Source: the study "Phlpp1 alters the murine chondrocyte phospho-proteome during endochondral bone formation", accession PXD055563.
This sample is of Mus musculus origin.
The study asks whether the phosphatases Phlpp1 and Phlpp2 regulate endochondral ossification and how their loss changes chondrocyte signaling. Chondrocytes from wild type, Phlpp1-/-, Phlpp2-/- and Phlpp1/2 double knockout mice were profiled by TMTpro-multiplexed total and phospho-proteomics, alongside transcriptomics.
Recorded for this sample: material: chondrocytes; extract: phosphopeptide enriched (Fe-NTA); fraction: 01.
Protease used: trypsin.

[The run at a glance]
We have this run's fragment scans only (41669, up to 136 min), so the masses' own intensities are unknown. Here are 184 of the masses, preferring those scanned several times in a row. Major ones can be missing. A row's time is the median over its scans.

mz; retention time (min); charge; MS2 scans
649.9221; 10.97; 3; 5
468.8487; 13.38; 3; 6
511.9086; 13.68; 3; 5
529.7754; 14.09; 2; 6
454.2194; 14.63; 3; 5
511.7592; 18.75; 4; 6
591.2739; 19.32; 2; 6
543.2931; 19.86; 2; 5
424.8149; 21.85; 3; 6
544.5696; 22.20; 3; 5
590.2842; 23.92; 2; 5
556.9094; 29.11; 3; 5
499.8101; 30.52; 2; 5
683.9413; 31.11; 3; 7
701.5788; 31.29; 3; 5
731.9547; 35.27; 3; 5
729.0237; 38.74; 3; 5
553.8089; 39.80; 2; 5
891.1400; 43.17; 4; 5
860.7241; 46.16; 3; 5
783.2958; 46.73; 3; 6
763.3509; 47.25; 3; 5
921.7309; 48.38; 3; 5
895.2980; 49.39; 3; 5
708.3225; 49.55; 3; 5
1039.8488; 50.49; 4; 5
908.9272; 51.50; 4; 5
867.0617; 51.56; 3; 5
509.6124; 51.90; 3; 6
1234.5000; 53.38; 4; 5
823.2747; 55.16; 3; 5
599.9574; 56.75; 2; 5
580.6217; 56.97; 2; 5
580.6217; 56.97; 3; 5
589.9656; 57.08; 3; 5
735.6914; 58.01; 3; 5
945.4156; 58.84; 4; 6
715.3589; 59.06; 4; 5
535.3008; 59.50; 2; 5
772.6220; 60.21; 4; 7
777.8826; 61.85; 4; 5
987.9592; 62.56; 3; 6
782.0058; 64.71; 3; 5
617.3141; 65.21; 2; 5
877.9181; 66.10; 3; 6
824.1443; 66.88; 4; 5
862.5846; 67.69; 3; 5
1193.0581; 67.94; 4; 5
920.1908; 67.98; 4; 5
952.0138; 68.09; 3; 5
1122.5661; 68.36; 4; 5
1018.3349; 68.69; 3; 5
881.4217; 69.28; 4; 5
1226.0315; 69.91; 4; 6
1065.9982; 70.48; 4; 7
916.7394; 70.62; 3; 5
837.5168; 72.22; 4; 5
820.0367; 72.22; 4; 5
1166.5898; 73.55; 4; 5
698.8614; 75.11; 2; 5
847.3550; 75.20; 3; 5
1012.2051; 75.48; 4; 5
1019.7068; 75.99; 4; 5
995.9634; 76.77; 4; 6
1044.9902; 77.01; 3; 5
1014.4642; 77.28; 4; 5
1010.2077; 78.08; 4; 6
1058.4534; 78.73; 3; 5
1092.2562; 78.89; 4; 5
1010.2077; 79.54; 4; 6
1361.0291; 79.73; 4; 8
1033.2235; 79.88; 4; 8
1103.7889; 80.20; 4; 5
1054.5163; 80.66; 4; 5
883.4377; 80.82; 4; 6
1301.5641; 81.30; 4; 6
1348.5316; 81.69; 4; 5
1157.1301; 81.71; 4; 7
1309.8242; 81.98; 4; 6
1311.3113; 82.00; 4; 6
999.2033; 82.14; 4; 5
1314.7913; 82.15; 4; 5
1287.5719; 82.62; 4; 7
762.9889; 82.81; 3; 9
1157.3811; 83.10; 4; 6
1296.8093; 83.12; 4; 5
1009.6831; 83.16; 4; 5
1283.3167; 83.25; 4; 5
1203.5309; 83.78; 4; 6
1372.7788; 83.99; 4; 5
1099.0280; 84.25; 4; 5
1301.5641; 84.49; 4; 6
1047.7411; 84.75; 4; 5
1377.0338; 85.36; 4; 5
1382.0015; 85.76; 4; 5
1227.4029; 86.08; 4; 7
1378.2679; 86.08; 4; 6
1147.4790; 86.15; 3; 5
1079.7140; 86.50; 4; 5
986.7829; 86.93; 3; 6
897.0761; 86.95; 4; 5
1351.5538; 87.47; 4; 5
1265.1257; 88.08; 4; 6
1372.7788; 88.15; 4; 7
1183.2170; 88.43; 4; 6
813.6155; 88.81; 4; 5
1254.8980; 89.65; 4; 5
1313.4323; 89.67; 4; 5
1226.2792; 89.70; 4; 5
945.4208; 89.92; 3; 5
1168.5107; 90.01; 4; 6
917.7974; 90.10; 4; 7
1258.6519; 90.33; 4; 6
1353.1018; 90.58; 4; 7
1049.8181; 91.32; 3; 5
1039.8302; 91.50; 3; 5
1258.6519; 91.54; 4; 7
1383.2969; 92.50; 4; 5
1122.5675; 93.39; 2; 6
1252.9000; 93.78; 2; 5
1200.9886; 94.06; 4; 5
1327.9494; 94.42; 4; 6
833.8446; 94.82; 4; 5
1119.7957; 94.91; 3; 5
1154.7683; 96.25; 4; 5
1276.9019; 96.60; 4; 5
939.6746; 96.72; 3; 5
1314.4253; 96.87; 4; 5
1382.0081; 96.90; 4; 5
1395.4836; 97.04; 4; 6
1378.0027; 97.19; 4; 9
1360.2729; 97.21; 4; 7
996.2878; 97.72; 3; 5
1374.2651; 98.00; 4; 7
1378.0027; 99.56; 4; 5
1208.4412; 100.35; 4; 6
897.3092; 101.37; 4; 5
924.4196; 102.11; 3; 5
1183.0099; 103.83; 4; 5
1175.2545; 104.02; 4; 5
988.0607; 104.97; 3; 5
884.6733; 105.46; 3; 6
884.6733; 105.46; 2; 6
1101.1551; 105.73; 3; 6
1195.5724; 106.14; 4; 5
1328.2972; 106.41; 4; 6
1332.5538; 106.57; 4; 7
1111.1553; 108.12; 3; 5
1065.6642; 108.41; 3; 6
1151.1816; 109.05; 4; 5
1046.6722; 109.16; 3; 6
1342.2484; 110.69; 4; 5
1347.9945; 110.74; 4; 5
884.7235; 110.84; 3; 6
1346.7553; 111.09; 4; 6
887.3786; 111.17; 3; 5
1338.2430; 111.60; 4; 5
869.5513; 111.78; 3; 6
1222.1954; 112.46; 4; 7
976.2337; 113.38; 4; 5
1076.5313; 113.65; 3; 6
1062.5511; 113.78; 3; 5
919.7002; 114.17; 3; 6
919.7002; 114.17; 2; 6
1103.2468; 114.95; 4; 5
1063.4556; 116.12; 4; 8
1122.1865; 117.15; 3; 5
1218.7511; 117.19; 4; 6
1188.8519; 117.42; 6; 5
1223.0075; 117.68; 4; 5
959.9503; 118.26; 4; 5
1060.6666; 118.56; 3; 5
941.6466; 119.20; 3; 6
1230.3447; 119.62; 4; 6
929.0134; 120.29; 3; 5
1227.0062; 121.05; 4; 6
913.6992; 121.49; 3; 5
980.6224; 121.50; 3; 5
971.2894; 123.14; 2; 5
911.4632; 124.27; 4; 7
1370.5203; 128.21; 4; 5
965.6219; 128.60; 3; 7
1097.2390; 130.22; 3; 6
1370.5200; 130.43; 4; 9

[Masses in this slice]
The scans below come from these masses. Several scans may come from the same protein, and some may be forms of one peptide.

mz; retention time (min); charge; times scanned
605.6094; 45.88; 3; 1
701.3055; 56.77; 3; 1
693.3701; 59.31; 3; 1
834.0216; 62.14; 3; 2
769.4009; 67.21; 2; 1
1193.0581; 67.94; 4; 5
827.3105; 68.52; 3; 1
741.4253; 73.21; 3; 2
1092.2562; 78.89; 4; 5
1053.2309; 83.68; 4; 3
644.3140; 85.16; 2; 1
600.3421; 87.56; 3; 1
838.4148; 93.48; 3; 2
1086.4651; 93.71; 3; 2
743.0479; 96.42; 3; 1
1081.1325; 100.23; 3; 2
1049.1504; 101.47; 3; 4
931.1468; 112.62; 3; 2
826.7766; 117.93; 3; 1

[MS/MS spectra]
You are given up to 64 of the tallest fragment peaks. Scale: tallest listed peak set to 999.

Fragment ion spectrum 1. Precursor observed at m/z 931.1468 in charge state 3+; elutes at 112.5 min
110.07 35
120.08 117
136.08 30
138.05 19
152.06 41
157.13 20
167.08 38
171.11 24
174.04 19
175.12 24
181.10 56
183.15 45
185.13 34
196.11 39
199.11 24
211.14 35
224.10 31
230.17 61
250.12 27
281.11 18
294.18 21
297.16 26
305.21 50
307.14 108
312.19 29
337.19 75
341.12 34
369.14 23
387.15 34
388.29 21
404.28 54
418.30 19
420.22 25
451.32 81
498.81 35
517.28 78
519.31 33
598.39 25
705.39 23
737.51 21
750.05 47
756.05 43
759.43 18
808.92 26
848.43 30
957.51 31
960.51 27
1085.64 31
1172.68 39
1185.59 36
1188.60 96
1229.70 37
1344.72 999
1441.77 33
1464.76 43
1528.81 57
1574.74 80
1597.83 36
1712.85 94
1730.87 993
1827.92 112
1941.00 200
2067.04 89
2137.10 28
Best hit: (tmtpro)-K(tmtpro)SSSSSGDPSSDPLGS(ph)PTLLAL (0.95); alternatively (tmtpro)-K(tmtpro)SSSSSGDPSSDPLGSPT(ph)LLAL (0.05)
Localization is not certain.
Protein: Fos-related antigen 1 (Fosl1, P48755)
Peaks accounted for under the best match: 171.11 -> internal LG | 181.10 -> internal PT-H2O | 183.15 -> internal PL-CO | 185.13 -> y2-H2O | 199.11 -> internal PT | 211.14 -> internal PL | 294.18 -> internal PTL-H2O | 305.21 -> cleaved tag | 312.19 -> internal PTL | 387.15 -> internal DPSS | 737.51 -> b1 | 1085.64 -> b5 | 1172.68 -> b6 | 1229.70 -> b7 | 1344.72 -> b8 | 1441.77 -> b9 | 1464.76 -> y15-H3PO4 | 1528.81 -> b10 | 1597.83 -> b11-H2O | 1712.85 -> b12-H2O | 1730.87 -> b12 | 1827.92 -> b13 | 1941.00 -> b14 | 2067.04 -> b16-H3PO4

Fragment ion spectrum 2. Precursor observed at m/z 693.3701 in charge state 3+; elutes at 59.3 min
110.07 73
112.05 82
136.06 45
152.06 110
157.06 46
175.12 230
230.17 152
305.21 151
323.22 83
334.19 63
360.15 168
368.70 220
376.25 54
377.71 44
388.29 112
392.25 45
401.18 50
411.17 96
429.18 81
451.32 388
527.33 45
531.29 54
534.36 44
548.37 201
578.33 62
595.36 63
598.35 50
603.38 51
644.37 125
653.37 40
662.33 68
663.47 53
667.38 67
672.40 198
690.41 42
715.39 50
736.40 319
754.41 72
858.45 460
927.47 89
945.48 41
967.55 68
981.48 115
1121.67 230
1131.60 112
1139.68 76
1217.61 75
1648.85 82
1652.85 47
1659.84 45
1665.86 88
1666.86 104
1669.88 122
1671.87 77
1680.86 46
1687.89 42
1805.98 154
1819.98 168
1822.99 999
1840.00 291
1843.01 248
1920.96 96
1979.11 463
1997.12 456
Best hit: (tmtpro)-SQTK(tmtpro)S(ph)PVMLQDR (0.80); alternatively (tmtpro)-SQT(ph)K(tmtpro)SPVMLQDR (0.05)
Localization is not certain.
Protein: Transforming, acidic coiled-coil containing protein 2 (Tacc2, E9Q8T1)
Peaks accounted for under the best match: 175.12 -> y1 | 305.21 -> cleaved tag | 392.25 -> b1 | 401.18 -> y3-NH3 | 527.33 -> b4^2 | 531.29 -> y4 | 662.33 -> y5 | 858.45 -> y7 | 927.47 -> y8-H3PO4

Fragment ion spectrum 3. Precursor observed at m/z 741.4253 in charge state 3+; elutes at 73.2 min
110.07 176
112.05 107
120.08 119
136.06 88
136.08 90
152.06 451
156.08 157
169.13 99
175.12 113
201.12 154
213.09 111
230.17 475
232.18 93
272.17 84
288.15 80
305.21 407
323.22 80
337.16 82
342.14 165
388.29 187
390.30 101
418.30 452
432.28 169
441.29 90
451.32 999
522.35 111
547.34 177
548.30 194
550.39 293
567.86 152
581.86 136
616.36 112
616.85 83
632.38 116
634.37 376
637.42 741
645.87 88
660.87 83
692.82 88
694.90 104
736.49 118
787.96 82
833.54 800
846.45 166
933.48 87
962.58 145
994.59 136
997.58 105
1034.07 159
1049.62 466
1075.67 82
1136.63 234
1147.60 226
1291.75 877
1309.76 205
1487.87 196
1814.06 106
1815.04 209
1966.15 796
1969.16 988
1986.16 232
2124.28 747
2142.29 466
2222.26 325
Best hit: (tmtpro)-GK(tmtpro)S(ph)GEIEPVSVK(tmtpro) (0.99)
Protein: 10 kDa heat shock protein, mitochondrial (Hspe1, Q64433)
Peaks accounted for: 305.21 -> cleaved tag | 432.28 -> b3-H3PO4^2 | 451.32 -> y1 | 550.39 -> y2 | 581.86 -> b6-H3PO4^2 | 637.42 -> y3 | 694.90 -> b8-H3PO4^2 | 736.49 -> y4 | 787.96 -> b10-H3PO4^2 | 833.54 -> y5 | 962.58 -> y6 | 1049.62 -> b5-H3PO4 | 1075.67 -> y7 | 1147.60 -> b5 | 1291.75 -> b7-H3PO4 | 1487.87 -> b9-H3PO4 | 2222.26 -> p

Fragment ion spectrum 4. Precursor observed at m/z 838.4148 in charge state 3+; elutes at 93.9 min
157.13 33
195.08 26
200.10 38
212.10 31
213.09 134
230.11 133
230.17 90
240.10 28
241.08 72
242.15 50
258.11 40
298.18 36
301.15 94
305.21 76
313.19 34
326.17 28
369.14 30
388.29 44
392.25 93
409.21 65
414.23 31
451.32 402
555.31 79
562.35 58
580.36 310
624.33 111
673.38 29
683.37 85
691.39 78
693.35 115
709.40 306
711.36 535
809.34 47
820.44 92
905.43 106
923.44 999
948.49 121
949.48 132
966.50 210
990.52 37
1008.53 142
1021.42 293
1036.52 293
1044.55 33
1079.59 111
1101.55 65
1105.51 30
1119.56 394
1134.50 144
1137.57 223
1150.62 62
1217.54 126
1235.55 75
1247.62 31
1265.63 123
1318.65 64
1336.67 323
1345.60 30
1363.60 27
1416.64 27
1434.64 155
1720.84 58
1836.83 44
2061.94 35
Best hit: (tmtpro)-SYSS(ph)PDITQALQEEEK(tmtpro) (0.55); alternatively (tmtpro)-SYS(ph)SPDITQALQEEEK(tmtpro) (0.40)
Localization is not certain.
Protein: Ubiquitin carboxyl-terminal hydrolase 8 (Usp8, Q80U87)
Peaks accounted for under the best match: 200.10 -> internal QA | 212.10 -> internal TQ-H2O | 213.09 -> internal PD | 230.11 -> internal TQ | 240.10 -> internal QE-H2O | 242.15 -> internal LQ | 258.11 -> internal QE | 301.15 -> internal TQA | 305.21 -> cleaved tag | 313.19 -> internal QAL | 326.17 -> internal PDI | 392.25 -> b1 | 414.23 -> internal ITQA | 451.32 -> y1 | 555.31 -> b2 | 562.35 -> y2-H2O | 580.36 -> y2 | 624.33 -> b3-H2O | 691.39 -> y3-H2O | 709.40 -> y3 | 711.36 -> b4-H3PO4 | 809.34 -> b4 | 820.44 -> y4-H2O | 923.44 -> b6-H3PO4 | 948.49 -> y5-H2O | 949.48 -> y5-NH3 | 966.50 -> y5 | 1021.42 -> b6 | 1036.52 -> b7-H3PO4 | 1079.59 -> y6 | 1134.50 -> b7 | 1137.57 -> b8-H3PO4 | 1150.62 -> y7 | 1217.54 -> b8-H2O | 1235.55 -> b8 | 1265.63 -> b9-H3PO4 | 1336.67 -> b10-H3PO4 | 1345.60 -> b9-H2O | 1363.60 -> b9 | 1416.64 -> b10-H2O | 1434.64 -> b10

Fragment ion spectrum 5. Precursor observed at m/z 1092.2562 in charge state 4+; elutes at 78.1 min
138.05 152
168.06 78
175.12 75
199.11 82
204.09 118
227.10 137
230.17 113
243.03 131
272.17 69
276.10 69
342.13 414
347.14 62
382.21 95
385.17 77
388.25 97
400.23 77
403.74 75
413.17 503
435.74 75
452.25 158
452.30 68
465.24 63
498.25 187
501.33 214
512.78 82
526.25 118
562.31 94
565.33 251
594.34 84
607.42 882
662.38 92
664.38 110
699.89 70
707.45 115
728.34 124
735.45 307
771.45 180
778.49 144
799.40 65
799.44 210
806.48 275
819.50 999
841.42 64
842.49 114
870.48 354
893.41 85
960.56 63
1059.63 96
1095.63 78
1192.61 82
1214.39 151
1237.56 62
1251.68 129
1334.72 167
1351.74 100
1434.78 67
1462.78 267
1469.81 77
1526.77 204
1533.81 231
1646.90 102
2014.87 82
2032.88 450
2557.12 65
Best hit: (tmtpro)-M(ox)LPHAPGVQM(ox)QAIPEDAIPEES(ph)GDEDEEDPDK(tmtpro)R (0.90)
Protein: Histone deacetylase 1 (Hdac1, O09106)
Peaks accounted for: 175.12 -> y1 | 199.11 -> internal PE-CO | 227.10 -> internal PE | 276.10 -> internal QM(ox) | 342.13 -> internal PED | 347.14 -> internal M(ox)QA | 382.21 -> internal PGVQ | 400.23 -> b4^2 | 413.17 -> internal PEDA | 435.74 -> b5^2 | 452.25 -> b1 | 501.33 -> b2-CH4SO | 512.78 -> b7^2 | 526.25 -> internal PEDAI | 562.31 -> b8^2 | 565.33 -> b2 | 607.42 -> y2 | 735.45 -> b4-CH4SO | 771.45 -> a4 | 799.40 -> b12^2 | 799.44 -> b4 | 806.48 -> b5-CH4SO | 819.50 -> y4 | 842.49 -> a5 | 870.48 -> b5 | 960.56 -> b7-CH4SO | 1059.63 -> b8-CH4SO | 1192.61 -> y7 | 1251.68 -> b9 | 1334.72 -> b10-CH4SO | 1462.78 -> b11-CH4SO | 1526.77 -> b11 | 1533.81 -> b12-CH4SO | 1646.90 -> b13-CH4SO | 2032.88 -> y15-H3PO4

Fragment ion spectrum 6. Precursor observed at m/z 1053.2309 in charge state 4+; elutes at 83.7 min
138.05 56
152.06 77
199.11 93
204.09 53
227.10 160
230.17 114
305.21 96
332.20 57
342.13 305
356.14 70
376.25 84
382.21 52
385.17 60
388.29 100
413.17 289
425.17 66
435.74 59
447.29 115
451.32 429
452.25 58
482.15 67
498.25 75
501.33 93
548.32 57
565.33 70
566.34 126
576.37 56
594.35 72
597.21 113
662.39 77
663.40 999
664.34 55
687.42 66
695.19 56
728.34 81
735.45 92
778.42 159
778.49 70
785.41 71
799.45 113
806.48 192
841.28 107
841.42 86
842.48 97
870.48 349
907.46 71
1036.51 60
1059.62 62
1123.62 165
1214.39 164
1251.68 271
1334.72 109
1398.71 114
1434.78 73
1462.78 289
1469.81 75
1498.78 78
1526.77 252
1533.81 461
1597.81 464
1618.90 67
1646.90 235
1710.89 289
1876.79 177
Against scan 5, this peptide measures about 156.10 Da lighter. Recurring here: that scan's b1, b2, b4, b5, b5^2, b9 and b11. Moved by the same mass: scan 5's y2 to 451.32 (y1 here), y4 to 663.40 (y3 here), y7 to 1036.51 (y6 here).
Best hit: (tmtpro)-M(ox)LPHAPGVQM(ox)QAIPEDAIPEES(ph)GDEDEEDPDK(tmtpro) (0.99)
Protein: Histone deacetylase 1 (Hdac1, O09106)
Peaks accounted for: 199.11 -> internal PE-CO | 227.10 -> internal PE | 305.21 -> cleaved tag | 332.20 -> y3^2 | 342.13 -> internal PED | 356.14 -> internal PEE | 382.21 -> internal PGVQ | 413.17 -> internal PEDA | 435.74 -> b5^2 | 451.32 -> y1 | 452.25 -> b1 | 501.33 -> b2-CH4SO | 565.33 -> b2 | 566.34 -> y2 | 663.40 -> y3 | 695.19 -> internal PEES(ph)GD | 735.45 -> b4-CH4SO | 778.42 -> y4 | 799.45 -> b4 | 806.48 -> b5-CH4SO | 842.48 -> a5 | 870.48 -> b5 | 907.46 -> y5 | 1036.51 -> y6 | 1059.62 -> b8-CH4SO | 1123.62 -> b8 | 1251.68 -> b9 | 1334.72 -> b10-CH4SO | 1398.71 -> b10 | 1462.78 -> b11-CH4SO | 1498.78 -> a11 | 1526.77 -> b11 | 1533.81 -> b12-CH4SO | 1597.81 -> b12 | 1646.90 -> b13-CH4SO | 1710.89 -> b13 | 1876.79 -> y14-H3PO4

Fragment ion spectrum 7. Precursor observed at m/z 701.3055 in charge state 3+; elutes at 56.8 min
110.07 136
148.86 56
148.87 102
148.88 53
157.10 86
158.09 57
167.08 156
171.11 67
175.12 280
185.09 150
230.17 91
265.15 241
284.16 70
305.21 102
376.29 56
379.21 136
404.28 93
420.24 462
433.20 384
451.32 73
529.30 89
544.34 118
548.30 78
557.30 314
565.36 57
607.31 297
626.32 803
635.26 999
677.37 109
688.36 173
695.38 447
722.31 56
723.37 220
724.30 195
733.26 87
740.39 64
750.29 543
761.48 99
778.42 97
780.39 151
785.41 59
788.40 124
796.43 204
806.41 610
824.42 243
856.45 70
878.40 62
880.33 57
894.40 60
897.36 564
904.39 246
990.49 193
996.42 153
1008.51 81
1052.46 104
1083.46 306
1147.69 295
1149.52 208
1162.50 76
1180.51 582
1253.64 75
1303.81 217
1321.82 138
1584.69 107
Best hit: (tmtpro)-DHSPT(ph)PSVFN(deam)SDEER (0.70); alternatively other (0.30)
Protein: Pre-mRNA 3'-end-processing factor FIP1 (Fip1l1, Q9D824), if the peptide is right
Peaks accounted for: 110.07 -> immonium H | 157.10 -> internal SP-CO | 158.09 -> y1-NH3 | 167.08 -> internal SP-H2O | 175.12 -> y1 | 185.09 -> internal SP | 284.16 -> internal PSV | 305.21 -> cleaved tag | 420.24 -> b1 | 433.20 -> y3 | 529.30 -> a2 | 557.30 -> b2 | 626.32 -> b3-H2O | 635.26 -> y5 | 723.37 -> b4-H2O | 733.26 -> y6-NH3 | 750.29 -> y6 | 824.42 -> b5-H3PO4 | 880.33 -> y7-NH3 | 897.36 -> y7 | 904.39 -> b5-H2O | 996.42 -> y8 | 1008.51 -> b7-H3PO4 | 1083.46 -> y9 | 1162.50 -> y10-H2O | 1180.51 -> y10 | 1584.69 -> y14-H3PO4

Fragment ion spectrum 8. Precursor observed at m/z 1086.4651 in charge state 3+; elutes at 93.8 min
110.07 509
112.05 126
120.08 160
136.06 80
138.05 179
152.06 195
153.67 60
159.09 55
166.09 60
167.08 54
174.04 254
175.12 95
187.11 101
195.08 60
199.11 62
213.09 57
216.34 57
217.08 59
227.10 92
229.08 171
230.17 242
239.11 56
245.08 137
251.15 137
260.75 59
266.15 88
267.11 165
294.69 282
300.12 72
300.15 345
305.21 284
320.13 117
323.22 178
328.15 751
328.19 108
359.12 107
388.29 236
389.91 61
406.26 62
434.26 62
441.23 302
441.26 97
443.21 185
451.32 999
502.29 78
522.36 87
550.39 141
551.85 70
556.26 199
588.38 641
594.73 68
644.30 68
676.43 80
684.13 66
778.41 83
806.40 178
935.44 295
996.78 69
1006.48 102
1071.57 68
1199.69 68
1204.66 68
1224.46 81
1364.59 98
Best hit: (ac)-ADVLDLHEAGGEDFAM(ox)DEDGDES(ph)IHK(tmtpro) (0.90)
Protein: Isoform 2 of RNA-binding protein 8A (Rbm8a, Q9CWZ3-2) (or a close relative)
Peaks accounted for: 110.07 -> immonium H | 120.08 -> immonium F | 217.08 -> internal ED-CO | 229.08 -> b2 | 239.11 -> internal HE-CO | 245.08 -> internal ED | 251.15 -> internal LH | 267.11 -> internal HE | 294.69 -> y2^2 | 300.15 -> a3 | 305.21 -> cleaved tag | 328.15 -> b3 | 328.19 -> internal DVL | 359.12 -> internal GGED | 441.23 -> b4 | 443.21 -> internal DVLD | 451.32 -> y1 | 556.26 -> b5 | 588.38 -> y2 | 778.41 -> a7 | 806.40 -> b7 | 935.44 -> b8 | 1006.48 -> b9 | 1071.57 -> y7-H3PO4 | 1364.59 -> b13

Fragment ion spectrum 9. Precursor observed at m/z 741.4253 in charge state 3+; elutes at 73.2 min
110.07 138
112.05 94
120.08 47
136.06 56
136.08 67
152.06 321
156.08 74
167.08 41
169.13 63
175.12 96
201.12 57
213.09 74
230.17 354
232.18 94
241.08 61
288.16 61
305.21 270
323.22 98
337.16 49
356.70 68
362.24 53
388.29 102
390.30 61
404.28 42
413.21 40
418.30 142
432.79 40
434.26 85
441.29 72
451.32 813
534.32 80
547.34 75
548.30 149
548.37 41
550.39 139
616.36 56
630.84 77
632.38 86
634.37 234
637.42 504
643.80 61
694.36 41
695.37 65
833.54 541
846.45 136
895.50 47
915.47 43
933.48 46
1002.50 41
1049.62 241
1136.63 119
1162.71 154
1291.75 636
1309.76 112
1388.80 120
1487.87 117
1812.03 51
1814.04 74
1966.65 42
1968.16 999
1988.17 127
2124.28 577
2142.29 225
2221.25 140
The same precursor as scan 3 and at about the same time. Shared peaks include that scan's y1, y2, y3 and y5.
Best hit: (tmtpro)-GK(tmtpro)S(ph)GEIEPVSVK(tmtpro) (0.99)
Protein: 10 kDa heat shock protein, mitochondrial (Hspe1, Q64433)
Peaks accounted for: 305.21 -> cleaved tag | 362.24 -> b1 | 451.32 -> y1 | 550.39 -> y2 | 630.84 -> b6^2 | 637.42 -> y3 | 695.37 -> b7^2 | 833.54 -> y5 | 1049.62 -> b5-H3PO4 | 1162.71 -> b6-H3PO4 | 1291.75 -> b7-H3PO4 | 1388.80 -> b8-H3PO4 | 1487.87 -> b9-H3PO4

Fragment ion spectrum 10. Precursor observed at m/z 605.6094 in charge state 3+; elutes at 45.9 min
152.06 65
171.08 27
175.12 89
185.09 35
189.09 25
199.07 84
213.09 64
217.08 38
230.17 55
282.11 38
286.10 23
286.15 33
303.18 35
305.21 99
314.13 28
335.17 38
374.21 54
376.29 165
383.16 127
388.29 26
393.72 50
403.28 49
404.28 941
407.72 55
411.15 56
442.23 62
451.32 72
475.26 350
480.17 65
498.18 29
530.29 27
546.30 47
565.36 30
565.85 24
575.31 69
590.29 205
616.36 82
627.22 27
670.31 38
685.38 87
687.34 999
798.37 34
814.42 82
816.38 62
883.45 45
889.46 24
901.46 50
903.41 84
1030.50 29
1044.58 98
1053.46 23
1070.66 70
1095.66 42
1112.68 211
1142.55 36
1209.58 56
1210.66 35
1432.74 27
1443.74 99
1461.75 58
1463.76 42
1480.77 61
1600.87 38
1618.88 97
Best hit: (tmtpro)-VPDS(ph)ESEPDTAQR (0.99)
Protein: Ribosomal RNA processing protein 1 homolog B (Rrp1b, Q91YK2)
Peaks accounted for: 175.12 -> y1 | 185.09 -> internal PD-CO | 189.09 -> internal ES-CO | 199.07 -> internal ES-H2O | 213.09 -> internal PD | 217.08 -> internal ES | 286.15 -> y2-NH3 | 303.18 -> y2 | 305.21 -> cleaved tag | 314.13 -> internal SEP | 335.17 -> y6-H2O^2 | 374.21 -> y3 | 376.29 -> a1 | 404.28 -> b1 | 475.26 -> y4 | 590.29 -> y5 | 616.36 -> b3 | 670.31 -> y6-NH3 | 685.38 -> b4-H3PO4 | 687.34 -> y6 | 798.37 -> y7-H2O | 814.42 -> b5-H3PO4 | 816.38 -> y7 | 901.46 -> b6-H3PO4 | 903.41 -> y8 | 1030.50 -> b7-H3PO4

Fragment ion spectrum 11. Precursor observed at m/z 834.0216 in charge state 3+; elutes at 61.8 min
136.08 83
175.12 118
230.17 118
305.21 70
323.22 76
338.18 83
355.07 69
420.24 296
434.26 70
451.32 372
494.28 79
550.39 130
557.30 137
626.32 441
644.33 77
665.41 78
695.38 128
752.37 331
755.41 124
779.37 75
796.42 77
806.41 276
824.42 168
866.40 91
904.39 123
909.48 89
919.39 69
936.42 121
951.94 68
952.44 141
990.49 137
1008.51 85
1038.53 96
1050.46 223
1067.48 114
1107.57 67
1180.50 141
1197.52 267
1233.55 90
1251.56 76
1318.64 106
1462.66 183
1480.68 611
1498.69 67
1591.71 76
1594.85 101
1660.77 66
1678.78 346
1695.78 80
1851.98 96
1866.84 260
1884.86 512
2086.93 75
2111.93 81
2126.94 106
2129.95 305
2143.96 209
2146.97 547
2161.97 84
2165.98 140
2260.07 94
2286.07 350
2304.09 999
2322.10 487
Best hit: (tmtpro)-DHS(ph)PTPSVFNS(ph)DEERYR (0.65); alternatively (tmtpro)-DHSPT(ph)PSVFNS(ph)DEERYR (0.35)
Localization is not certain.
Protein: Pre-mRNA 3'-end-processing factor FIP1 (Fip1l1, Q9D824)
Peaks accounted for under the best match: 136.08 -> immonium Y | 175.12 -> y1 | 305.21 -> cleaved tag | 338.18 -> y2 | 420.24 -> b1 | 494.28 -> y3 | 557.30 -> b2 | 626.32 -> b3-H3PO4 | 752.37 -> y5 | 824.42 -> b5-H3PO4 | 904.39 -> b5-H2O | 936.42 -> y7-H3PO4 | 1008.51 -> b7-H3PO4 | 1050.46 -> y8-H3PO4 | 1107.57 -> b8-H3PO4 | 1197.52 -> y9-H3PO4 | 1480.68 -> y12-H3PO4 | 1678.78 -> y14-H3PO4

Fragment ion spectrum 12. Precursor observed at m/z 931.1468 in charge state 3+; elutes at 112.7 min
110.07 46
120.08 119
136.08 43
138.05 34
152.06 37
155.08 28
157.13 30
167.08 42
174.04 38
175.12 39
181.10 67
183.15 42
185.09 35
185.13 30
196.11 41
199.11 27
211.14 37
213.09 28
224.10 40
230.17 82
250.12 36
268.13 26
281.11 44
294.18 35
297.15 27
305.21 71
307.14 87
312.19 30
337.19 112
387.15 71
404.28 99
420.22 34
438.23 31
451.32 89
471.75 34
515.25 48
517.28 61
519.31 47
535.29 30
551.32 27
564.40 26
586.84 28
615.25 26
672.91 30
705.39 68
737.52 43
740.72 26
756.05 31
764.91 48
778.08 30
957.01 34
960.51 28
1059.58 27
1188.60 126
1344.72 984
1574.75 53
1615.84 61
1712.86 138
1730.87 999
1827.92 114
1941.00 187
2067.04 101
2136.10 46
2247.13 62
The same precursor as scan 1 and at about the same time. Shared peaks include that scan's b1, b8, b12, b13 and b14.
Best hit: (tmtpro)-K(tmtpro)SSSSSGDPSSDPLGS(ph)PTLLAL (0.85); alternatively other (0.15)
Protein: Fos-related antigen 1 (Fosl1, P48755)
Peaks accounted for: 167.08 -> internal PS-H2O | 181.10 -> internal PT-H2O | 183.15 -> internal PL-CO | 185.09 -> internal PS | 185.13 -> y2-H2O | 199.11 -> internal PT | 211.14 -> internal PL | 213.09 -> internal DP | 294.18 -> internal PTL-H2O | 305.21 -> cleaved tag | 312.19 -> internal PTL | 387.15 -> internal DPSS | 586.84 -> b6^2 | 737.52 -> b1 | 764.91 -> b10^2 | 1344.72 -> b8 | 1615.84 -> b11 | 1712.86 -> b12-H2O | 1730.87 -> b12 | 1827.92 -> b13 | 1941.00 -> b14 | 2067.04 -> b16-H3PO4

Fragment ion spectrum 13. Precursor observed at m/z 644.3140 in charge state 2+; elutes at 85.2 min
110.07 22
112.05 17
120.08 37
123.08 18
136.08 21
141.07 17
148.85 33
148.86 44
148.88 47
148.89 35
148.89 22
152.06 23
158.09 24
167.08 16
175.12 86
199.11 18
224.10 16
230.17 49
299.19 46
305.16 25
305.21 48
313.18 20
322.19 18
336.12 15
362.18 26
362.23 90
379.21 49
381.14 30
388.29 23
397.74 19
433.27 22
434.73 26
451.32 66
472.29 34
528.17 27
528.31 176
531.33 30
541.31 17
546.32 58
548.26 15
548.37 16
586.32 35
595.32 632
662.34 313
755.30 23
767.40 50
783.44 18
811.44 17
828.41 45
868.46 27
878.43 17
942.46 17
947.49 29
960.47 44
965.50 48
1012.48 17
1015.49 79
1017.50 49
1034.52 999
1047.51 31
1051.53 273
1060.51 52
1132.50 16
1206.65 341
Best hit: (tmtpro)-GPS(ph)PWGFR (0.99)
Protein: PDZ and LIM domain protein 4 (Pdlim4, P70271)
Peaks accounted for: 120.08 -> immonium F | 158.09 -> y1-NH3 | 175.12 -> y1 | 305.16 -> y2-NH3 | 305.21 -> cleaved tag | 322.19 -> y2 | 362.18 -> y3-NH3 | 362.23 -> b1 | 379.21 -> y3 | 528.31 -> b3-H3PO4 | 548.26 -> y4-NH3 | 595.32 -> p-H3PO4^2 | 662.34 -> y5 | 811.44 -> b5-H3PO4 | 828.41 -> y7-H3PO4 | 868.46 -> b6-H3PO4

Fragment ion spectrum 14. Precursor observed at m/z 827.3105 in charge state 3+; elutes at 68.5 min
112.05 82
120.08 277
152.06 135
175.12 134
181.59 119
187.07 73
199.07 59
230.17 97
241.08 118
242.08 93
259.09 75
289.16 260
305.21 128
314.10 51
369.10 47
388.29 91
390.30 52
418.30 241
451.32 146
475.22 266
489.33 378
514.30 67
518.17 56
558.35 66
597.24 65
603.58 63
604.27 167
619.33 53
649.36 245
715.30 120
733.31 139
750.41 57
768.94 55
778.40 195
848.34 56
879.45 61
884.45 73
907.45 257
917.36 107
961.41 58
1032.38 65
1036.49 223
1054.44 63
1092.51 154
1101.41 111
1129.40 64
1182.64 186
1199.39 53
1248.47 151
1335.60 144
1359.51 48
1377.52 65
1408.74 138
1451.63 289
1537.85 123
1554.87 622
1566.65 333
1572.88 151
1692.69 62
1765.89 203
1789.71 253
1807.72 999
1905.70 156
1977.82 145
Best hit: (tmtpro)-IAC(cam)EEEFS(ph)DS(ph)DEEGEGGR (0.99)
Protein: Histone deacetylase 1 (Hdac1, O09106)
Peaks accounted for: 120.08 -> immonium F | 175.12 -> y1 | 289.16 -> y3 | 305.21 -> cleaved tag | 390.30 -> a1 | 418.30 -> b1 | 475.22 -> y5 | 489.33 -> b2 | 604.27 -> y6 | 649.36 -> b3 | 715.30 -> y7-H2O | 733.31 -> y7 | 750.41 -> a4 | 778.40 -> b4 | 848.34 -> y8 | 879.45 -> a5 | 907.45 -> b5 | 917.36 -> y9-H3PO4 | 1032.38 -> y10-H3PO4 | 1036.49 -> b6 | 1199.39 -> y11-H3PO4

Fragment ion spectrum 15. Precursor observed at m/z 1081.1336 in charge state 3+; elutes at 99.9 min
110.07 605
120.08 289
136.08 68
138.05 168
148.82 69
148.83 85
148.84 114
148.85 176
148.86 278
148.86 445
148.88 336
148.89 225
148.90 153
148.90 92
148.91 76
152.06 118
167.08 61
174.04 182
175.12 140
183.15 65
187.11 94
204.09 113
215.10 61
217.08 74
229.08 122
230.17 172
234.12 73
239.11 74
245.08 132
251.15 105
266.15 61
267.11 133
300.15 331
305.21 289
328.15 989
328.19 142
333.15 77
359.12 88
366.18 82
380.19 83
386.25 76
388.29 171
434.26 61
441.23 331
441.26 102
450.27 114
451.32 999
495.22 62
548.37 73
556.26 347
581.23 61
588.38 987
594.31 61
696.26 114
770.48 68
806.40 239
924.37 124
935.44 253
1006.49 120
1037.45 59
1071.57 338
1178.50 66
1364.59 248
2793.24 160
Against scan 8, this peptide measures about 15.99 Da lighter. The peaks in common include scan 8's b4, b5, b7, b8, b9, b13, y1 and y2.
Best hit: (ac)-ADVLDLHEAGGEDFAMDEDGDES(ph)IHK(tmtpro) (0.99)
Protein: Isoform 2 of RNA-binding protein 8A (Rbm8a, Q9CWZ3-2) (or a close relative)
Peaks accounted for: 110.07 -> immonium H | 120.08 -> immonium F | 187.11 -> internal DV-CO | 215.10 -> internal DV | 217.08 -> internal ED-CO | 229.08 -> b2 | 239.11 -> internal HE-CO | 245.08 -> internal ED | 251.15 -> internal LH | 267.11 -> internal HE | 300.15 -> a3 | 305.21 -> cleaved tag | 328.15 -> b3 | 328.19 -> internal DVL | 359.12 -> internal GGED | 366.18 -> internal DLH | 380.19 -> internal LHE | 441.23 -> b4 | 450.27 -> y5-H3PO4^2 | 451.32 -> y1 | 495.22 -> internal DLHE | 556.26 -> b5 | 588.38 -> y2 | 770.48 -> y4-H3PO4 | 806.40 -> b7 | 935.44 -> b8 | 1006.49 -> b9 | 1071.57 -> y7-H3PO4 | 1364.59 -> b13

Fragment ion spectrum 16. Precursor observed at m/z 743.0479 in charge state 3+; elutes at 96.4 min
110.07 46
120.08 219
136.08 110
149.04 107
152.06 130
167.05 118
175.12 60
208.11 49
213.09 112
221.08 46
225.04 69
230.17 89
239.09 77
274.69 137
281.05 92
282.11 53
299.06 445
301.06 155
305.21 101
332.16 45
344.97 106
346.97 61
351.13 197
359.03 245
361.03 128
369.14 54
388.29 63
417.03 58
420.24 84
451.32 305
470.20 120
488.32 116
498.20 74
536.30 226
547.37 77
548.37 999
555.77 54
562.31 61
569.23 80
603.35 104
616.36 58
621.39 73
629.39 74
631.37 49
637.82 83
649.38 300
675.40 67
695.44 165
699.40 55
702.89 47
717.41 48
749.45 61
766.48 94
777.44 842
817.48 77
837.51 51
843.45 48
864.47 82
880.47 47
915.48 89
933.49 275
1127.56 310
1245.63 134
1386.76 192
Best hit: (tmtpro)-GSSLQSS(ph)PDFAAFPK(tmtpro) (0.98)
Protein: Myeloid/lymphoid or mixed-lineage leukemia; translocated to, 6 (Mllt6, B1AR10)
Peaks accounted for: 120.08 -> immonium F | 213.09 -> internal PD | 274.69 -> y2^2 | 305.21 -> cleaved tag | 451.32 -> y1 | 536.30 -> b3 | 548.37 -> y2 | 621.39 -> a4 | 631.37 -> b4-H2O | 649.38 -> b4 | 695.44 -> y3 | 749.45 -> y4-NH3 | 766.48 -> y4 | 777.44 -> b5 | 837.51 -> y5 | 864.47 -> b6 | 933.49 -> b7-H3PO4

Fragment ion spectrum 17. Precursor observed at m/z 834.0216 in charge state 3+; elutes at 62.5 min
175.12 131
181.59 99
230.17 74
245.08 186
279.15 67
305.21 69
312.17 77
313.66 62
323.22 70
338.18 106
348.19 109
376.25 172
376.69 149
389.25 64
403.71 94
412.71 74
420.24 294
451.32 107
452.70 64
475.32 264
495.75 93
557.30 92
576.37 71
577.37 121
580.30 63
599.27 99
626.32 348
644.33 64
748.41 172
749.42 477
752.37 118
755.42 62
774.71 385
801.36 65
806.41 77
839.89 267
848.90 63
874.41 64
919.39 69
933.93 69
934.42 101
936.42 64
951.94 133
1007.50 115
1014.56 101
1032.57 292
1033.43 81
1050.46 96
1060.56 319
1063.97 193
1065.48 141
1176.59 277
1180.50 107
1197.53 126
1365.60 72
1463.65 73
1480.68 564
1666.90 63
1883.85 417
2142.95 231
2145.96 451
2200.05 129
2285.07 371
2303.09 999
Best hit: (tmtpro)-DHS(ph)PTPSVFNS(ph)DEERYR (0.90); alternatively (tmtpro)-DHSPT(ph)PSVFNS(ph)DEERYR (0.05)
Localization is not certain.
Protein: Pre-mRNA 3'-end-processing factor FIP1 (Fip1l1, Q9D824)
Peaks accounted for under the best match: 175.12 -> y1 | 279.15 -> b2^2 | 305.21 -> cleaved tag | 312.17 -> y4^2 | 313.66 -> b3-H3PO4^2 | 338.18 -> y2 | 376.69 -> y5^2 | 412.71 -> b5-H3PO4^2 | 420.24 -> b1 | 452.70 -> b5-H2O^2 | 557.30 -> b2 | 599.27 -> y9-H3PO4^2 | 626.32 -> b3-H3PO4 | 752.37 -> y5 | 801.36 -> p-H3PO4^3 | 839.89 -> y14-H3PO4^2 | 936.42 -> y7-H3PO4 | 1050.46 -> y8-H3PO4 | 1197.53 -> y9-H3PO4 | 1480.68 -> y12-H3PO4

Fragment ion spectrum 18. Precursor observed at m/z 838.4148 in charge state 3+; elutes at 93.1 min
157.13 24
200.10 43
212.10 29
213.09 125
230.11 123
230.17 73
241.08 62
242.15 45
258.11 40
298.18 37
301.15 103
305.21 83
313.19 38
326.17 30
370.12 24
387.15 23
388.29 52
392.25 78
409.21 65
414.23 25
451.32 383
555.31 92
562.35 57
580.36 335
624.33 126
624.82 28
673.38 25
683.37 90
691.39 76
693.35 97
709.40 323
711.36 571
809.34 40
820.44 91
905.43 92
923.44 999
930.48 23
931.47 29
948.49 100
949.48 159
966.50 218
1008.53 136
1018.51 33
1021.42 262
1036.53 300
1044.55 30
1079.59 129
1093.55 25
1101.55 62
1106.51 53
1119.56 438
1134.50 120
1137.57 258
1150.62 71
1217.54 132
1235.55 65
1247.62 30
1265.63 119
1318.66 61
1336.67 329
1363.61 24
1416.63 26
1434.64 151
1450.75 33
Best hit: (tmtpro)-SYS(ph)SPDITQALQEEEK(tmtpro) (0.55); alternatively (tmtpro)-SYSS(ph)PDITQALQEEEK(tmtpro) (0.45)
Localization is not certain.
Protein: Ubiquitin carboxyl-terminal hydrolase 8 (Usp8, Q80U87)
Peaks accounted for under the best match: 200.10 -> internal QA | 212.10 -> internal TQ-H2O | 213.09 -> internal PD | 230.11 -> internal TQ | 242.15 -> internal LQ | 258.11 -> internal QE | 301.15 -> internal TQA | 305.21 -> cleaved tag | 313.19 -> internal QAL | 326.17 -> internal PDI | 387.15 -> internal QEE | 392.25 -> b1 | 414.23 -> internal ITQA | 451.32 -> y1 | 555.31 -> b2 | 562.35 -> y2-H2O | 580.36 -> y2 | 624.33 -> b3-H3PO4 | 691.39 -> y3-H2O | 709.40 -> y3 | 711.36 -> b4-H3PO4 | 809.34 -> b4 | 820.44 -> y4-H2O | 923.44 -> b6-H3PO4 | 948.49 -> y5-H2O | 949.48 -> y5-NH3 | 966.50 -> y5 | 1021.42 -> b6 | 1036.53 -> b7-H3PO4 | 1079.59 -> y6 | 1106.51 -> a7 | 1134.50 -> b7 | 1137.57 -> b8-H3PO4 | 1150.62 -> y7 | 1217.54 -> b8-H2O | 1235.55 -> b8 | 1265.63 -> b9-H3PO4 | 1336.67 -> b10-H3PO4 | 1363.61 -> b9 | 1416.63 -> b10-H2O | 1434.64 -> b10

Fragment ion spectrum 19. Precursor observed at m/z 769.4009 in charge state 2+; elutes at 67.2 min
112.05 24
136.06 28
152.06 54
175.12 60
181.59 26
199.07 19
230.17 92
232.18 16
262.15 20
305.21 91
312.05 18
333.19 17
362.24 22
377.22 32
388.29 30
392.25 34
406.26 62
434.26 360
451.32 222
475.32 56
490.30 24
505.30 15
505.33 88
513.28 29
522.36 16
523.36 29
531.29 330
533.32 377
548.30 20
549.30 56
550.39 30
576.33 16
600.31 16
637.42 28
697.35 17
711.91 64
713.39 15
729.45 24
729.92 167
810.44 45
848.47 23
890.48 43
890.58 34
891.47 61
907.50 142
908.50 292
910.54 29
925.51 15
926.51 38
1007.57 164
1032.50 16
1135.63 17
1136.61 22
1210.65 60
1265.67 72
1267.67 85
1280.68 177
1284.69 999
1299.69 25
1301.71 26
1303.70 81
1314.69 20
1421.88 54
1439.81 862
Best hit: (tmtpro)-EVPPLS(ph)PTASR (0.99)
Protein: Zinc finger protein 777 (Zfp777, B9EKF4)
Peaks accounted for: 175.12 -> y1 | 262.15 -> y2 | 305.21 -> cleaved tag | 333.19 -> y3 | 406.26 -> a1 | 434.26 -> b1 | 505.33 -> a2 | 513.28 -> y5-H2O | 531.29 -> y5 | 533.32 -> b2 | 600.31 -> y6-H3PO4 | 713.39 -> y7-H3PO4 | 810.44 -> y8-H3PO4 | 907.50 -> y9-H3PO4

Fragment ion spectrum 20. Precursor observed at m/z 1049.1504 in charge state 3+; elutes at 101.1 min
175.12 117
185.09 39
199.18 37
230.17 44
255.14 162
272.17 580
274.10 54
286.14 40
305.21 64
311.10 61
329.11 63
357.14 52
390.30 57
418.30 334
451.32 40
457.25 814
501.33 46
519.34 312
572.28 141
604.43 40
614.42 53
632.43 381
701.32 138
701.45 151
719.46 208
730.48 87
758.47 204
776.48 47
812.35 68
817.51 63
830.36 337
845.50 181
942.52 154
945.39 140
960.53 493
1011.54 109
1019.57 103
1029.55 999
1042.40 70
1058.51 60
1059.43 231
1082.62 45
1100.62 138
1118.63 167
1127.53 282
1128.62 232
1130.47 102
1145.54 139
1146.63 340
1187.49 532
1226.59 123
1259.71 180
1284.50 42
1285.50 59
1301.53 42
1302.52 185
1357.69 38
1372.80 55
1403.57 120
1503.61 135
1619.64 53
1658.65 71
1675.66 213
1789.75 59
Best hit: (tmtpro)-LTLSGS(ph)DSVILGDTTNGANDEEDGQPR (0.99)
Protein: Serine incorporator 3 (Serinc3, Q9QZI9)
Peaks accounted for: 175.12 -> y1 | 255.14 -> y2-NH3 | 272.17 -> y2 | 274.10 -> internal GDT | 286.14 -> internal LGD | 305.21 -> cleaved tag | 390.30 -> a1 | 418.30 -> b1 | 457.25 -> y4 | 501.33 -> b2-H2O | 519.34 -> b2 | 572.28 -> y5 | 604.43 -> a3 | 614.42 -> b3-H2O | 632.43 -> b3 | 701.32 -> y6 | 701.45 -> b4-H2O | 719.46 -> b4 | 758.47 -> b5-H2O | 776.48 -> b5 | 812.35 -> y7-H2O | 830.36 -> y7 | 845.50 -> b6-H3PO4 | 945.39 -> y8 | 960.53 -> b7-H3PO4 | 1042.40 -> y9-NH3 | 1058.51 -> b7 | 1059.43 -> y9 | 1127.53 -> b8-H2O | 1130.47 -> y10 | 1145.54 -> b8 | 1146.63 -> b9-H3PO4 | 1187.49 -> y11 | 1226.59 -> b9-H2O | 1259.71 -> b10-H3PO4 | 1284.50 -> y12-NH3 | 1285.50 -> y12-NH3 isotope | 1301.53 -> y12 | 1357.69 -> b10 | 1372.80 -> b11-H3PO4 | 1503.61 -> y14 | 1658.65 -> y16-NH3 | 1675.66 -> y16

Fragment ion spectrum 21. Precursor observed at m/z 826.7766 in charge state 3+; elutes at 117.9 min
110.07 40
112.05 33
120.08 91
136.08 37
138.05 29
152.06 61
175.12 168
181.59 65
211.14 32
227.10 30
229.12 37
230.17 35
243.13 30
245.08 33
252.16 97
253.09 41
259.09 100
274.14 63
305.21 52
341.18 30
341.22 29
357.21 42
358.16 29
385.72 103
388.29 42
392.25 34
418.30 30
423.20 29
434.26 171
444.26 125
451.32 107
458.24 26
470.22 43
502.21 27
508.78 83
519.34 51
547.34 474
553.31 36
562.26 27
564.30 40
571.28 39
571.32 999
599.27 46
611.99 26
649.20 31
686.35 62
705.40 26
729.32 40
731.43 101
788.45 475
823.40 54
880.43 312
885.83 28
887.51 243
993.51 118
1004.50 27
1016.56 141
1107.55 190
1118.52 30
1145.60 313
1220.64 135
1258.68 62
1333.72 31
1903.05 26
Best hit: (tmtpro)-ELPSGVEELLNLGHDPLADR (0.99)
Protein: Major vault protein (Mvp, Q9EQK5)
Peaks accounted for: 110.07 -> immonium H | 175.12 -> y1 | 211.14 -> internal LP | 229.12 -> internal VE | 243.13 -> internal EL | 253.09 -> internal HD | 259.09 -> internal EE | 305.21 -> cleaved tag | 341.18 -> internal PSGV | 341.22 -> internal LLN | 358.16 -> internal VEE | 423.20 -> internal LGHD | 434.26 -> b1 | 470.22 -> internal PSGVE | 519.34 -> a2 | 547.34 -> b2 | 553.31 -> y5-H2O | 571.32 -> y5 | 599.27 -> internal PSGVEE | 686.35 -> y6 | 731.43 -> b4 | 788.45 -> b5 | 823.40 -> y7 | 880.43 -> y8 | 887.51 -> b6 | 993.51 -> y9 | 1016.56 -> b7 | 1107.55 -> y10 | 1145.60 -> b8 | 1220.64 -> y11 | 1258.68 -> b9 | 1333.72 -> y12

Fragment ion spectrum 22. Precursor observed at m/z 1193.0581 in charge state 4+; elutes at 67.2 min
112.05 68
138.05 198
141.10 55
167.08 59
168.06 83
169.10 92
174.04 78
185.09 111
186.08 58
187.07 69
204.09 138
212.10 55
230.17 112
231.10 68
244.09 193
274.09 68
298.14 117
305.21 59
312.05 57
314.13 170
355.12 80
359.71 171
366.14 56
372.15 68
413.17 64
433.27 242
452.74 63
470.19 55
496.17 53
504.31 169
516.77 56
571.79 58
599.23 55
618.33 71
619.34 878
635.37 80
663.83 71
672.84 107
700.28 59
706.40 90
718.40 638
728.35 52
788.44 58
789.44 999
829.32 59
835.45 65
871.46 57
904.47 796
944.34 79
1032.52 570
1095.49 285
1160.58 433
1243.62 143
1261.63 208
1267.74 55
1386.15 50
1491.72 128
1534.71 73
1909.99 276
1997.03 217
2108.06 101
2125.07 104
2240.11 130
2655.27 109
Best hit: (tmtpro)-QADVADQQTTELPAENGETENQSPASEEEK(tmtpro)EAK(tmtpro)S(ph)D picked at isotope +1 (0.90)
Protein: Non-histone chromosomal protein HMG-14 (Hmgn1, P18608)
Peaks accounted for: 141.10 -> internal PA-CO | 167.08 -> internal SP-H2O | 169.10 -> internal PA | 185.09 -> internal SP | 187.07 -> internal AD | 231.10 -> internal TE | 244.09 -> internal DQ | 298.14 -> internal PAE | 305.21 -> cleaved tag | 372.15 -> internal DQQ | 433.27 -> b1 | 504.31 -> b2 | 619.34 -> b3 | 635.37 -> y3-H3PO4 | 706.40 -> y4-H3PO4 | 718.40 -> b4 | 789.44 -> b5 | 835.45 -> y5-H3PO4 | 871.46 -> y10-H3PO4^2 | 904.47 -> b6 | 1032.52 -> b7 | 1160.58 -> b8 | 1243.62 -> b9-H2O | 1261.63 -> b9 | 1267.74 -> y6-H3PO4 | 1491.72 -> b11 | 1909.99 -> y12-H3PO4 | 1997.03 -> y13-H3PO4 | 2125.07 -> y14-H3PO4 | 2655.27 -> y19-H3PO4

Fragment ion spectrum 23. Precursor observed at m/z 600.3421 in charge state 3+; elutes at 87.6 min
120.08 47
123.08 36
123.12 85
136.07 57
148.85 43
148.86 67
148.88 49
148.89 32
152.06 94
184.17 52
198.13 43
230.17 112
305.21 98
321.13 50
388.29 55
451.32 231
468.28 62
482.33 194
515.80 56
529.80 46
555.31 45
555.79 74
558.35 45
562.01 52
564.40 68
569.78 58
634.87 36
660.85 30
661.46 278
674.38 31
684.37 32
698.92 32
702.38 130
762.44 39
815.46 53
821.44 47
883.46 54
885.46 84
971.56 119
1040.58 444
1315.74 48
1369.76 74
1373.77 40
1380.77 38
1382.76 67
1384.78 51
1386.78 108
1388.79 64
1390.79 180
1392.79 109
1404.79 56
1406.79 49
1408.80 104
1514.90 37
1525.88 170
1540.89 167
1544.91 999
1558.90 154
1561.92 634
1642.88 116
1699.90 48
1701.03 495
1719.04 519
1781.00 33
Best hit: (tmtpro)-YSFIRS(ph)PLK(tmtpro) (0.99)
Protein: Nuclear exosome regulator NRDE2 (Nrde2, Q80XC6)
Peaks accounted for: 120.08 -> immonium F | 136.07 -> immonium Y | 305.21 -> cleaved tag | 451.32 -> y1 | 468.28 -> b1 | 555.31 -> b2 | 564.40 -> y2 | 569.78 -> b6^2 | 661.46 -> y3 | 674.38 -> a3 | 684.37 -> b3-H2O | 702.38 -> b3 | 815.46 -> b4 | 971.56 -> b5 | 1040.58 -> b6-H3PO4

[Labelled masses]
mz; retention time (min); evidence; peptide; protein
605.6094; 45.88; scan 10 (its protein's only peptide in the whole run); (tmtpro)-VPDS(ph)ESEPDTAQR; Rrp1b (rests on one peptide)
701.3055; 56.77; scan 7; (tmtpro)-DHSPT(ph)PSVFN(deam)SDEER (uncertain); Fip1l1, if the peptide is right
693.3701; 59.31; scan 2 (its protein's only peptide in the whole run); (tmtpro)-SQTK(tmtpro)S(ph)PVMLQDR (site uncertain); Tacc2 (rests on one peptide)
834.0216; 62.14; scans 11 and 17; (tmtpro)-DHS(ph)PTPSVFNS(ph)DEERYR (site uncertain); Fip1l1
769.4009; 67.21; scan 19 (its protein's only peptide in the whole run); (tmtpro)-EVPPLS(ph)PTASR; Zfp777 (rests on one peptide)
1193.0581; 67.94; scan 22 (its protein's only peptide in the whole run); (tmtpro)-QADVADQQTTELPAENGETENQSPASEEEK(tmtpro)EAK(tmtpro)S(ph)D picked at isotope +1; Hmgn1 (rests on one peptide)
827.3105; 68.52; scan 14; (tmtpro)-IAC(cam)EEEFS(ph)DS(ph)DEEGEGGR; Hdac1
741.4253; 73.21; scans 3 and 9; (tmtpro)-GK(tmtpro)S(ph)GEIEPVSVK(tmtpro); Hspe1
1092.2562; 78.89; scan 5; (tmtpro)-M(ox)LPHAPGVQM(ox)QAIPEDAIPEES(ph)GDEDEEDPDK(tmtpro)R; Hdac1
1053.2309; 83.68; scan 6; (tmtpro)-M(ox)LPHAPGVQM(ox)QAIPEDAIPEES(ph)GDEDEEDPDK(tmtpro); Hdac1
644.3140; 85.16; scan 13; (tmtpro)-GPS(ph)PWGFR; Pdlim4
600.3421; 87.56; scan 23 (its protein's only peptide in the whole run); (tmtpro)-YSFIRS(ph)PLK(tmtpro); Nrde2 (rests on one peptide)
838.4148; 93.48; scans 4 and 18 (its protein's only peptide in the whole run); (tmtpro)-SYSS(ph)PDITQALQEEEK(tmtpro) (site uncertain); Usp8 (rests on one peptide)
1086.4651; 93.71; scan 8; (ac)-ADVLDLHEAGGEDFAM(ox)DEDGDES(ph)IHK(tmtpro); Rbm8a (or a close relative)
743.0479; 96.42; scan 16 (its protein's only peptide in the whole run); (tmtpro)-GSSLQSS(ph)PDFAAFPK(tmtpro); Mllt6 (rests on one peptide)
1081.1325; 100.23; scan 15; (ac)-ADVLDLHEAGGEDFAMDEDGDES(ph)IHK(tmtpro); Rbm8a (or a close relative)
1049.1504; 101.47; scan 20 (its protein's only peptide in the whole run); (tmtpro)-LTLSGS(ph)DSVILGDTTNGANDEEDGQPR; Serinc3 (rests on one peptide)
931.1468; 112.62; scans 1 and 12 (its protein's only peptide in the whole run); (tmtpro)-K(tmtpro)SSSSSGDPSSDPLGS(ph)PTLLAL (site uncertain); Fosl1 (rests on one peptide)
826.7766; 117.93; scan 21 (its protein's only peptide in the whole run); (tmtpro)-ELPSGVEELLNLGHDPLADR; Mvp (rests on one peptide)

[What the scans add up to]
- Scans 5, 6 and 14: 3 peptides of Histone deacetylase 1 (Hdac1, O09106). These scans cover residues 372-404 and 414-431 of its 482 residues.